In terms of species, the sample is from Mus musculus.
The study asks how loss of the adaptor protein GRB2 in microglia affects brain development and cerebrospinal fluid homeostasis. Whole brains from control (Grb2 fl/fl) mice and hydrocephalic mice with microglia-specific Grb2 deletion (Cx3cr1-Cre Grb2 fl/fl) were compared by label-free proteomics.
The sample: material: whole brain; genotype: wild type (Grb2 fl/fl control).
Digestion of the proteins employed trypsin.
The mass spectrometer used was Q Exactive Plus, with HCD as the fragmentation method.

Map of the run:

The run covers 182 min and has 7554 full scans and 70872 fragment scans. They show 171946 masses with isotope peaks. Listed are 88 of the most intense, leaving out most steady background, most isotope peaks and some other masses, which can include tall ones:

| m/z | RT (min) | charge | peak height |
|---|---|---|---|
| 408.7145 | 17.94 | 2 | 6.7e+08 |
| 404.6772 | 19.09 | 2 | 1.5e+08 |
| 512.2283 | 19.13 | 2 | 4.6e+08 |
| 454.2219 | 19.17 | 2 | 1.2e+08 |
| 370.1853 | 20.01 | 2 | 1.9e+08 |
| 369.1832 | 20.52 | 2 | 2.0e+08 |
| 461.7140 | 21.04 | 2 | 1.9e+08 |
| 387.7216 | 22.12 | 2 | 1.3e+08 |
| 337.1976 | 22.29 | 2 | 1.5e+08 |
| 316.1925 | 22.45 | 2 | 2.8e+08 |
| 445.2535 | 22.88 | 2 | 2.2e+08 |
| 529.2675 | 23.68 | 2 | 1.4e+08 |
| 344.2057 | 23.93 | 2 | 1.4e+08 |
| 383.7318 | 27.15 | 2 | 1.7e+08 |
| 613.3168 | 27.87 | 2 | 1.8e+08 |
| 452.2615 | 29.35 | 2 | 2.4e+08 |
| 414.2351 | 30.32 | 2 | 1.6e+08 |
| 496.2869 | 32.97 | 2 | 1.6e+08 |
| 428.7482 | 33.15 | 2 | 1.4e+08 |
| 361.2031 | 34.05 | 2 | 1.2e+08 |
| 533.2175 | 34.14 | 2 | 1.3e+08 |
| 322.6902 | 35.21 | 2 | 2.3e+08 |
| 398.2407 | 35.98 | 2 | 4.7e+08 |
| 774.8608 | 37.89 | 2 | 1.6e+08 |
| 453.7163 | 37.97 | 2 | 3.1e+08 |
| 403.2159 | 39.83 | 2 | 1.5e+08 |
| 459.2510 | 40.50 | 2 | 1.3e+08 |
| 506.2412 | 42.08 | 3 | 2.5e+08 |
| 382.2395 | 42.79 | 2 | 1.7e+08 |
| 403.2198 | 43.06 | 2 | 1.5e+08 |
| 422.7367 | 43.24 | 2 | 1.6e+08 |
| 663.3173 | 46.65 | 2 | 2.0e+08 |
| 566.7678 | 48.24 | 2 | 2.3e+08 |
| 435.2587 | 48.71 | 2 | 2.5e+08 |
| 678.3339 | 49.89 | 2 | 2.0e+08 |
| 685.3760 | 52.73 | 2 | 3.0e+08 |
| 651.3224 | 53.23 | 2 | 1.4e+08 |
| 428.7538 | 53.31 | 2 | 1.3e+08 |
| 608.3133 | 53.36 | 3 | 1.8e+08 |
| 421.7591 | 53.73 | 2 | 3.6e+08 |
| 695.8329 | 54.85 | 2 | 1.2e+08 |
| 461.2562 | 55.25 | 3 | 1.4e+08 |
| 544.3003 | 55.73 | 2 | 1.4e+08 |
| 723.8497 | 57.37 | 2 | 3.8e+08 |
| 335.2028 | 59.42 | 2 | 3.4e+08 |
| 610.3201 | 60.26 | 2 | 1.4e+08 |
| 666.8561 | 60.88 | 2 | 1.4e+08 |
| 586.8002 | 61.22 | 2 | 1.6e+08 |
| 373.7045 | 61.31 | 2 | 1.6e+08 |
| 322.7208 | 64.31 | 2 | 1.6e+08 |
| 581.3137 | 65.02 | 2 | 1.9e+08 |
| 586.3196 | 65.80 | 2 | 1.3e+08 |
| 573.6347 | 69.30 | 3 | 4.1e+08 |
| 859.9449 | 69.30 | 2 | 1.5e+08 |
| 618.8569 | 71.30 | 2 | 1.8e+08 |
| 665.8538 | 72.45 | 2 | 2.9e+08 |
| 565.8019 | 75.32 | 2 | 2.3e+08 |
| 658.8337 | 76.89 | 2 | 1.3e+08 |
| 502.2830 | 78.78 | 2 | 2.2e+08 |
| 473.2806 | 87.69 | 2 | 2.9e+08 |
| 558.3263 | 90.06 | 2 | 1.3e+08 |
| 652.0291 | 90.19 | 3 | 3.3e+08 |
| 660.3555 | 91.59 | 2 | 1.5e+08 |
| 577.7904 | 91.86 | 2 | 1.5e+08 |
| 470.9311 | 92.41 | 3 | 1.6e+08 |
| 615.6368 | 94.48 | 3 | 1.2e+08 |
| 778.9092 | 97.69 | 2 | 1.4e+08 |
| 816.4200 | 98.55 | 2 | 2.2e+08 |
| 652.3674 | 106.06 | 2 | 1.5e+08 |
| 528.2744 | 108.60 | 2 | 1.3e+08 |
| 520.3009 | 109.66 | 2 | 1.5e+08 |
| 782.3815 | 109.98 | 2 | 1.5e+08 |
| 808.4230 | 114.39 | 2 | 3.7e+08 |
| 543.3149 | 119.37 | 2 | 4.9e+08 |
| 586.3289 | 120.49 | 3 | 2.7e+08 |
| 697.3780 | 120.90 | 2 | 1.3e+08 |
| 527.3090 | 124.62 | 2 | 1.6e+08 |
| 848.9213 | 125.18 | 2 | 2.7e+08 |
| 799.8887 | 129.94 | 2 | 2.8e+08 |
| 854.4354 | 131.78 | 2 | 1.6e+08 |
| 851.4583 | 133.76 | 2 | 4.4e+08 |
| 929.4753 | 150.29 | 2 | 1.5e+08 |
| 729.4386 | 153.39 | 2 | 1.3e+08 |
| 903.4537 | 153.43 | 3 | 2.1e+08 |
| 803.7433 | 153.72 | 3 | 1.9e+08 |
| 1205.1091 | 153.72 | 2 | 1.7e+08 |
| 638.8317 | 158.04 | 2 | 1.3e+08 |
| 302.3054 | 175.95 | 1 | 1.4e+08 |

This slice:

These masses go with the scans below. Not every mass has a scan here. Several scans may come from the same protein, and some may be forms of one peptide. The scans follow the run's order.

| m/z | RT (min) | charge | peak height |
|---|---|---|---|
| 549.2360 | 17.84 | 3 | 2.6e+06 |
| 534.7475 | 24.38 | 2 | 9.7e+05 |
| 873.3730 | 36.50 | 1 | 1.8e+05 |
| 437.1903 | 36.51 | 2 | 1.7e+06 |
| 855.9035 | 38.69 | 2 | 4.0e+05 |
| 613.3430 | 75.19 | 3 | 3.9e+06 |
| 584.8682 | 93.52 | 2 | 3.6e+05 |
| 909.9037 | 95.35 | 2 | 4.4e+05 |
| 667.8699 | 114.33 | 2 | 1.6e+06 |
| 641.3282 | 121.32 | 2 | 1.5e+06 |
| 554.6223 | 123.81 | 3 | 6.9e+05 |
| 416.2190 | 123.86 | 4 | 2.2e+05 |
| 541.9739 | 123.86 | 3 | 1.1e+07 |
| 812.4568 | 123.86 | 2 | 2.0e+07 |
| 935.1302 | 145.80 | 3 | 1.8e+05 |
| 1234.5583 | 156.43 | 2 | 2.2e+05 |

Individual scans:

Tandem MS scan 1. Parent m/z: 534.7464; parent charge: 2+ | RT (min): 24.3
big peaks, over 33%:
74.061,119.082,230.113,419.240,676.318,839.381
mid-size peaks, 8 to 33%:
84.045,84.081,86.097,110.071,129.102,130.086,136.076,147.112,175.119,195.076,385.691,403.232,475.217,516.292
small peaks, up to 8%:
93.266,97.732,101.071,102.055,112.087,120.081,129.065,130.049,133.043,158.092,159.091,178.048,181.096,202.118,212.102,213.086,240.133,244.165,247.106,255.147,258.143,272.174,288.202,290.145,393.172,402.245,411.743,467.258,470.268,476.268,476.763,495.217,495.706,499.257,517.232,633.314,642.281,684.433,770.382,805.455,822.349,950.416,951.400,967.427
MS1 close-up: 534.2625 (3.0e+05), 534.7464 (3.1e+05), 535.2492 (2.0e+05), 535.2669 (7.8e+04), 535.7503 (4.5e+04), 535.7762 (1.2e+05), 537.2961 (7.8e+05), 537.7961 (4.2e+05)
Possible sequences:
  TQYC(cam)NNIR (firm)
From: Ubiquitin-like modifier-activating enzyme 1 (Uba1, Q02053)
What each peak is: 74.061: a1 | 84.045: imm(Q-NH3) | 86.097: imm(L/I) | 101.071: imm(Q) | 112.087: imm(R-NH3) | 133.043: imm(C(cam)) | 136.076: imm(Y) | 158.092: y1-NH3 | 175.119: y1 | 202.118: a2 | 212.102: b2-H2O | 213.086: b2-NH3 | 230.113: b2 | 288.202: y2 | 393.172: b3 | 402.245: y3 | 499.257: y4-NH3 | 516.292: y4 | 676.318: y5 | 822.349: y6-NH3 | 839.381: y6 | 950.416: y7-NH3

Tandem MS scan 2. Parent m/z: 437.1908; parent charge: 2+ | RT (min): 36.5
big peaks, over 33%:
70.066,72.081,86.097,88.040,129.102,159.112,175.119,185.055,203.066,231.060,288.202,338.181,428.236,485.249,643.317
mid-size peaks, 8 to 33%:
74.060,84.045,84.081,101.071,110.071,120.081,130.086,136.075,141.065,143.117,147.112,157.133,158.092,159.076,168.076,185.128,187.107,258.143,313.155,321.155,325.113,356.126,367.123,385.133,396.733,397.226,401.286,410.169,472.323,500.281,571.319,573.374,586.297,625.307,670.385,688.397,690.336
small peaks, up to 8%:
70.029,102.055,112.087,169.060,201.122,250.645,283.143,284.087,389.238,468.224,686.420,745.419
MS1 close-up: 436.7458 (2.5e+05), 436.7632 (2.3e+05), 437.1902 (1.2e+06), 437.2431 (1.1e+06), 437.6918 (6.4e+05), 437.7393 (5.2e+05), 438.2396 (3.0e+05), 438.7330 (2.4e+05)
Possible sequences:
  DDGTFYR (firm)
From: Regulator of G-protein signaling 6 (Rgs6, Q9Z2H2) (or a close relative)
What each peak is: 74.060: imm(T) | 88.040: a1 | 112.087: imm(R-NH3) | 120.081: imm(F) | 136.075: imm(Y) | 158.092: y1-NH3 | 175.119: y1 | 203.066: a2 | 231.060: b2 | 313.155: y5-H2O++ | 321.155: y2-NH3 | 338.181: y2 | 468.224: y3-NH3 | 485.249: y3 | 586.297: y4 | 625.307: y5-H2O | 643.317: y5

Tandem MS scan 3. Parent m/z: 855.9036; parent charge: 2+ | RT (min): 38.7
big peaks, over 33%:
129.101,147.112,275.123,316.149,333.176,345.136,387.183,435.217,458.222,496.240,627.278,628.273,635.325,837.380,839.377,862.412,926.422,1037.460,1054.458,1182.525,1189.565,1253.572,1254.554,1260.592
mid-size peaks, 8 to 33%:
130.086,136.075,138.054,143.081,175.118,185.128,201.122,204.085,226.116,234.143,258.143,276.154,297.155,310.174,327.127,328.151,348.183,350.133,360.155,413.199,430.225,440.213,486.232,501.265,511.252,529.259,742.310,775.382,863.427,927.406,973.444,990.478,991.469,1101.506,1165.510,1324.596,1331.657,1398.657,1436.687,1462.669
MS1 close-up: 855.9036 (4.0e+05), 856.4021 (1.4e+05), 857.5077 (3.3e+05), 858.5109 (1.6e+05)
Possible sequences:
  SDIAAAQQSGM(ox)SLSNSK (firm)
From: Septin 8 (Septin8, B1AQZ0)
What each peak is: 129.101: y1-H2O | 130.086: y1-NH3 | 147.112: y1 | 234.143: y2 | 316.149: b3 | 348.183: y3 | 387.183: b4 | 430.225: a5 | 435.217: y4 | 440.213: b5-H2O | 458.222: b5 | 501.265: a6 | 511.252: b6-H2O | 529.259: b6 | 627.278: y12++ | 635.325: y6 | 839.377: y8 | 926.422: y9 | 990.478: y10-CH4SO | 1037.460: y10-NH3 | 1054.458: y10 | 1165.510: y11-NH3 | 1182.525: y11 | 1189.565: y12-CH4SO | 1253.572: y12 | 1324.596: y13

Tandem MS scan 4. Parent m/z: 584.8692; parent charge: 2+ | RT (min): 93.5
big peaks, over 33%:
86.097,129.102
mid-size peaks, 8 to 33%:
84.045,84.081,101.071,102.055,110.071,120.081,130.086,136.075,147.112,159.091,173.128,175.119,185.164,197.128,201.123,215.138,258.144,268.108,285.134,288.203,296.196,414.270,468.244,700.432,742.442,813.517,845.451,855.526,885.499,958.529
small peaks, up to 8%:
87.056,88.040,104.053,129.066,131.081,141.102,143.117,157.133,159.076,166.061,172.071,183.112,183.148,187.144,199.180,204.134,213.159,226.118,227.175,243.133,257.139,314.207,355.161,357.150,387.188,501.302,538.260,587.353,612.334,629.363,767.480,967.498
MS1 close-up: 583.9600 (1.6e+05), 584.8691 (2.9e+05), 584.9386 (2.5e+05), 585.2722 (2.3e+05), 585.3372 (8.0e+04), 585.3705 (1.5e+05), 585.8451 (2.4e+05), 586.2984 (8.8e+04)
Possible sequences:
  VTLLLQSPAVK (firm)
From: E3 ubiquitin-protein ligase HECW1 (Hecw1, Q8K4P8)
What each peak is: 84.045: imm(Q-NH3) | 84.081: imm(K-NH3) | 86.097: imm(L/I) | 101.071: imm(Q) | 129.102: y1-H2O | 130.086: y1-NH3 | 147.112: y1 | 173.128: a2 | 183.112: b2-H2O | 201.123: b2 | 296.196: b3-H2O | 314.207: b3 | 414.270: y4 | 501.302: y5 | 612.334: y6-NH3 | 629.363: y6 | 742.442: y7 | 855.526: y8
Probable second peptide in the scan: NGGQILIADLR (2+, m/z 585.34): 172.071: b2 | 175.119: y1 | 288.203: y2 | 357.150: b4 | 587.353: y5 | 700.432: y6 | 813.517: y7

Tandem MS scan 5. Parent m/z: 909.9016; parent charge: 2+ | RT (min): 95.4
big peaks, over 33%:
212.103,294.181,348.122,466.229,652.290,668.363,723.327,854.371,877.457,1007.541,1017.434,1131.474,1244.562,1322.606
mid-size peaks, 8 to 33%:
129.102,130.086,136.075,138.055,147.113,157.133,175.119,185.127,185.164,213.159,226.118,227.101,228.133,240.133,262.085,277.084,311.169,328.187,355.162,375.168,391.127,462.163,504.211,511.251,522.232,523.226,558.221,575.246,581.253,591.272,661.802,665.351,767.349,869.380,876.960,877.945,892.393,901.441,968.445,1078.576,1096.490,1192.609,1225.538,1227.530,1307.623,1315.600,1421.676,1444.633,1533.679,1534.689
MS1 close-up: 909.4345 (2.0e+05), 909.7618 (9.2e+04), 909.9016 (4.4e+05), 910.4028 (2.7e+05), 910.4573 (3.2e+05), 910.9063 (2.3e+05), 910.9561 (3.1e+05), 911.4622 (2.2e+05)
Possible sequences:
  LNM(ox)EAINYMAADGDFK (firm)
From: Galectin-1 (Lgals1, P16045)
What each peak is: 129.102: y1-H2O | 130.086: y1-NH3 | 136.075: imm(Y) | 147.113: y1 | 157.133: int AI-CO | 185.127: int AI | 228.133: b2 | 262.085: int NM(ox) | 277.084: int M(ox)E | 294.181: y2 | 311.169: b3-CH4SO | 348.122: int M(ox)EA | 375.168: b3 | 391.127: int NM(ox)E | 462.163: int NM(ox)EA | 466.229: y4 | 504.211: b4 | 511.251: b5-CH4SO | 558.221: b5-NH3 | 575.246: b5 | 581.253: y5 | 652.290: y6 | 723.327: y7 | 854.371: y8 | 901.441: b8-CH4SO | 1017.434: y9 | 1096.490: b9 | 1131.474: y10 | 1227.530: y11-NH3 | 1244.562: y11 | 1315.600: y12 | 1444.633: y13
Probable second peptide in the scan: VLDANDNAPEISFSTVK (2+, m/z 910.46): 213.159: b2 | 328.187: b3 | 668.363: y6 | 1007.541: y9 | 1078.576: y10

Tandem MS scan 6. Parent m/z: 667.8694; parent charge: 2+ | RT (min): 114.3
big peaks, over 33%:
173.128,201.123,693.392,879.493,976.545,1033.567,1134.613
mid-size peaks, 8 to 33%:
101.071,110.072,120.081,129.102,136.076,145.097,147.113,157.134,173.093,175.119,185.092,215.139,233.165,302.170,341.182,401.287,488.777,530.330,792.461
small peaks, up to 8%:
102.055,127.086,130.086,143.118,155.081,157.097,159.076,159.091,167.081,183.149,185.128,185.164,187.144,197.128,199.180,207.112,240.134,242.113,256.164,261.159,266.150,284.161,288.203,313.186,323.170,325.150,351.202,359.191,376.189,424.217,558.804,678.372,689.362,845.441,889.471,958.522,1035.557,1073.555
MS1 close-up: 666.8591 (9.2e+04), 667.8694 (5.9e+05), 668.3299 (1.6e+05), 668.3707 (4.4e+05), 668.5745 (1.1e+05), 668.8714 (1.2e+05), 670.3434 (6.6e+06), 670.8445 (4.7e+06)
Possible sequences:
  SLTGPSVYELIR (firm)
From: Glutamine amidotransferase-like class 1 domain-containing protein 1 (Gatd1, Q8BFQ8)
What each peak is: 102.055: imm(E) | 127.086: int GP-CO | 136.076: imm(Y) | 155.081: int GP | 157.097: int PS-CO | 159.076: int TG | 167.081: int PS-H2O | 173.128: a2 | 175.119: y1 | 185.092: int PS | 187.144: int LT-CO | 197.128: int LT-H2O | 201.123: b2 | 215.139: int LT | 242.113: int GPS | 284.161: b3-H2O | 288.203: y2 | 302.170: b3 | 341.182: b4-H2O | 359.191: b4 | 401.287: y3 | 488.777: y8++ | 530.330: y4 | 558.804: y10-H2O++ | 693.392: y5 | 792.461: y6 | 879.493: y7 | 976.545: y8 | 1033.567: y9 | 1134.613: y10

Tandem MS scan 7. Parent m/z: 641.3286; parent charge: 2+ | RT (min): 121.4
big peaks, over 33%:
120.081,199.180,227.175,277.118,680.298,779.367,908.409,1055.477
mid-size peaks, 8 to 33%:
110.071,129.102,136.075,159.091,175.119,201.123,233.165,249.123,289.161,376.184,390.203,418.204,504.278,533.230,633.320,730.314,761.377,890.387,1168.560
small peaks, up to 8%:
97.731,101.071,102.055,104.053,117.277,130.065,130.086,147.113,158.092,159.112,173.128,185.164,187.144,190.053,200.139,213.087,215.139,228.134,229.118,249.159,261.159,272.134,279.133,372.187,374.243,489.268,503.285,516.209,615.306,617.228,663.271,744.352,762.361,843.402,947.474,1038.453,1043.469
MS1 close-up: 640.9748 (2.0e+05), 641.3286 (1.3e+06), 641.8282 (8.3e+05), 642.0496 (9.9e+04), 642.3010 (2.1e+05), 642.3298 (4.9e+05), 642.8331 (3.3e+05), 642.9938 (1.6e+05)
Possible sequences:
  ILFEVFDENR (fair)
  LLFEVFDENR (speculative)
From: E3 ubiquitin-protein ligase NEDD4 (Nedd4, P46935) (or a close relative)
What each peak is for the first candidate: 102.055: imm(E) | 120.081: imm(F) | 158.092: y1-NH3 | 175.119: y1 | 199.180: a2 | 201.123: int EV-CO | 227.175: b2 | 229.118: int EV | 233.165: int LF-CO | 249.123: int FE-CO | 261.159: int LF | 272.134: y2-NH3 | 277.118: int FE | 289.161: y2 | 374.243: b3 | 376.184: int FEV | 390.203: int LFE | 418.204: y3 | 489.268: int LFEV | 503.285: b4 | 516.209: y4-NH3 | 533.230: y4 | 663.271: y5-NH3 | 680.298: y5 | 779.367: y6 | 908.409: y7 | 1038.453: y8-NH3 | 1055.477: y8 | 1168.560: y9

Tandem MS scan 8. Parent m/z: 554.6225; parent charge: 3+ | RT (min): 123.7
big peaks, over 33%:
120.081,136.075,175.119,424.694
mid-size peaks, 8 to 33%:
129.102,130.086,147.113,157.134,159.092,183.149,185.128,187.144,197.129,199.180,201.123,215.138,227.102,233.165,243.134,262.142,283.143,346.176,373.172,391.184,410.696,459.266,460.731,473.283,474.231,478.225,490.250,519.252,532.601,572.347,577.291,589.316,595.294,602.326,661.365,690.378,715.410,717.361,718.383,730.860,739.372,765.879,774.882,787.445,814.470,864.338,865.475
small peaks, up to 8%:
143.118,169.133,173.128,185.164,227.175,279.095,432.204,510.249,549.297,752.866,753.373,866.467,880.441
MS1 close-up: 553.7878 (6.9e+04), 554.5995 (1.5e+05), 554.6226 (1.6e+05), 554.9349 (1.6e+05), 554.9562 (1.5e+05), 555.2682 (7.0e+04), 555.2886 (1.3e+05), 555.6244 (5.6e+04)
Possible sequences:
  LAGTQPLEVLEAVQR plus a calcium ion in place of two protons (+37.947 Da), site not determined (good)
From: Ubiquitin-like modifier-activating enzyme 1 (Uba1, Q02053)
What each peak is: 157.134: a2 | 175.119: y1 | 185.128: b2 | 473.283: y4 | 602.326: y5 | 715.410: y6 | 730.860: y13-NH3++ | 739.372: y13++ | 765.879: y14-H2O++ | 774.882: y14++ | 814.470: y7

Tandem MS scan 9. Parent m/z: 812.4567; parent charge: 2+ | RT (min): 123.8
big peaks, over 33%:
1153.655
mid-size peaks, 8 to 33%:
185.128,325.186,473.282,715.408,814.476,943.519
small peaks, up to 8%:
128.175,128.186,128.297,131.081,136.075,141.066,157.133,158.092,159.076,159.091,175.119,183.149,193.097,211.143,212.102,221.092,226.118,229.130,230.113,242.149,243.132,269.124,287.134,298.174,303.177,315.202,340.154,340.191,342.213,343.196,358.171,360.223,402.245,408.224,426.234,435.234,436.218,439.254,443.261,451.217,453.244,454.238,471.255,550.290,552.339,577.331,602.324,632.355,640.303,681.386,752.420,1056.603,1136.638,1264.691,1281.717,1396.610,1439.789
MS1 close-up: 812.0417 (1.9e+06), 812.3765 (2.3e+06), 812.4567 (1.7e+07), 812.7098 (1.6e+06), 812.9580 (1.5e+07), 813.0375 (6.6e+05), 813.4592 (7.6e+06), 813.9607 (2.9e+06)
Against scan 8, this peptide measures about 37.95 Da lighter. Shared peaks include that scan's b2, y1, y4, y5, y6 and y7.
Possible sequences:
  LAGTQPLEVLEAVQR (firm)
From: Ubiquitin-like modifier-activating enzyme 1 (Uba1, Q02053)
What each peak is: 131.081: int GT-CO | 141.066: int GT-H2O | 157.133: a2 | 158.092: y1-NH3 | 159.076: int GT | 175.119: y1 | 183.149: int PL-CO | 185.128: b2 | 211.143: int PL | 212.102: int TQ-H2O | 226.118: int QP | 230.113: int TQ | 242.149: b3 | 243.132: int LE | 269.124: int GTQ-H2O | 287.134: int GTQ | 303.177: y2 | 315.202: a4 | 325.186: b4-H2O | 343.196: b4 | 358.171: int AGTQ | 402.245: y3 | 439.254: int PLEV | 443.261: a5 | 453.244: b5-H2O | 471.255: b5 | 473.282: y4 | 552.339: int PLEVL | 577.331: y10++ | 602.324: y5 | 632.355: y11-H2O++ | 681.386: b7 | 715.408: y6 | 814.476: y7 | 943.519: y8 | 1056.603: y9 | 1136.638: y10-NH3 | 1153.655: y10 | 1264.691: y11-NH3 | 1281.717: y11 | 1439.789: y13

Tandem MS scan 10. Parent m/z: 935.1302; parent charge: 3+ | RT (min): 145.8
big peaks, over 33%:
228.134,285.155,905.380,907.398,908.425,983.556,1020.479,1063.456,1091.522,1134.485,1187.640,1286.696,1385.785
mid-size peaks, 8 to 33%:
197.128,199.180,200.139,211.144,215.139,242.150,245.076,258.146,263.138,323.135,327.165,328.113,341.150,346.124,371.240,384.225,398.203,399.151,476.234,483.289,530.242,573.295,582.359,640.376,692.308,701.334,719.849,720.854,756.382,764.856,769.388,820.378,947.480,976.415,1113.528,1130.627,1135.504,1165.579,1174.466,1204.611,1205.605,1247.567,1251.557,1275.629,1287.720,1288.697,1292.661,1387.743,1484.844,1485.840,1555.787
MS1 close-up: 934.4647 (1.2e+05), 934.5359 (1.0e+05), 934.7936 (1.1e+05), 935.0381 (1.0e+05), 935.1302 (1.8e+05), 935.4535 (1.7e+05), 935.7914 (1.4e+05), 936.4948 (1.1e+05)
Possible sequences:
  SRPC(cam)SLPVSELETVIASAC(cam)GDAETPR with an M+1 precursor (good)
From: E3 ubiquitin-protein ligase HECW1 (Hecw1, Q8K4P8)
What each peak is: 573.295: y5 | 701.334: b6 | 719.849: b13-H2O++ | 769.388: b14-H2O++ | 905.380: y8 | 976.415: y9 | 1020.479: b19-H2O++ | 1063.456: y10 | 1113.528: b10 | 1134.485: y11 | 1247.567: y12 | 1555.787: b14

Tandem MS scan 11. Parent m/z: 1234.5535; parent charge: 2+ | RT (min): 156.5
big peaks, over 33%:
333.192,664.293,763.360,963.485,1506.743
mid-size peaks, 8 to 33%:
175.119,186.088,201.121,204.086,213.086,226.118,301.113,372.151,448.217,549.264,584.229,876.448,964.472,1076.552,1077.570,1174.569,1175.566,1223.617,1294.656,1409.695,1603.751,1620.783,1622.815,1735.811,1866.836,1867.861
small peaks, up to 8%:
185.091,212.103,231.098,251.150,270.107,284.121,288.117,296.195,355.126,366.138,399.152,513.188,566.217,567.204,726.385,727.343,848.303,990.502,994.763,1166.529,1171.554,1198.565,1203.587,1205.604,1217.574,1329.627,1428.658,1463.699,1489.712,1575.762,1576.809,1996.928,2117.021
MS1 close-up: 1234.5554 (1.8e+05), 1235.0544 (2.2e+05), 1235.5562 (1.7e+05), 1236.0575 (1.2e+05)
Possible sequences:
  GQDATEMDNPDAFLSIVDTDWK (firm)
From: Isoform 3 of Protein NDRG4 (Ndrg4, Q8BTG7-3) (or a close relative)
What each peak is: 185.091: int PD-CO | 186.088: b2 | 201.121: int LS | 212.103: int NP | 213.086: int PD | 231.098: int TE | 270.107: int DAT-H2O | 284.121: int PDA | 288.117: int DAT | 301.113: b3 | 333.192: y2 | 355.126: b4-NH3 | 372.151: b4 | 448.217: y3 | 549.264: y4 | 584.229: b6-H2O | 664.293: y5 | 763.360: y6 | 848.303: b8 | 876.448: y7 | 963.485: y8 | 1076.552: y9 | 1205.604: y10-H2O | 1223.617: y10 | 1294.656: y11 | 1409.695: y12 | 1489.712: y13-NH3 | 1506.743: y13 | 1603.751: y14-NH3 | 1620.783: y14 | 1735.811: y15 | 1866.836: y16

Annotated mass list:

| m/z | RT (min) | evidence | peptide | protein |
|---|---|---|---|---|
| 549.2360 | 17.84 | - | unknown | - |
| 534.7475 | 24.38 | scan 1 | TQYC(cam)NNIR | Uba1 |
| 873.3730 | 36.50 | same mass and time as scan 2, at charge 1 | DDGTFYR | Rgs6 (or a close relative) |
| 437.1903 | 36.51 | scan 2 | DDGTFYR | Rgs6 (or a close relative) |
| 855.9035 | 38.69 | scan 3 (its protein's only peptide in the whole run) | SDIAAAQQSGM(ox)SLSNSK | Septin8 (rests on one peptide) |
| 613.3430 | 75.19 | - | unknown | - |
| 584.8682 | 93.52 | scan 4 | VTLLLQSPAVK | Hecw1 |
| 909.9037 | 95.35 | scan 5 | LNM(ox)EAINYMAADGDFK | Lgals1 |
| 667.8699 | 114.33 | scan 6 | SLTGPSVYELIR | Gatd1 |
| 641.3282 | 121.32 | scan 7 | ILFEVFDENR (I or L uncertain) | Nedd4 (or a close relative) |
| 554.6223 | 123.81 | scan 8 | LAGTQPLEVLEAVQR plus a calcium ion in place of two protons (+37.947 Da), site not determined | Uba1 |
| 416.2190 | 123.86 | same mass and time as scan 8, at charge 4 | LAGTQPLEVLEAVQR, carrying a calcium ion in place of two protons (+37.947 Da) at an undetermined site | Uba1 |
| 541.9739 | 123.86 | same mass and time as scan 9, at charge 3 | LAGTQPLEVLEAVQR | Uba1 |
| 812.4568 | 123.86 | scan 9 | LAGTQPLEVLEAVQR | Uba1 |
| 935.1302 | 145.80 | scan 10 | SRPC(cam)SLPVSELETVIASAC(cam)GDAETPR with an M+1 precursor | Hecw1 |
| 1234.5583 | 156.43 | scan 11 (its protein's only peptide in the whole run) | GQDATEMDNPDAFLSIVDTDWK | Ndrg4 (or a close relative) (rests on one peptide) |

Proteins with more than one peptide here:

- Scans 1, 8 and 9: 2 peptides of Ubiquitin-like modifier-activating enzyme 1 (Uba1, Q02053). These scans cover residues 679-693 and 716-723 of its 1058 residues.
- Scans 4 and 10: 2 peptides of E3 ubiquitin-protein ligase HECW1 (Hecw1, Q8K4P8). These scans cover residues 533-558 and 944-954 of its 1604 residues.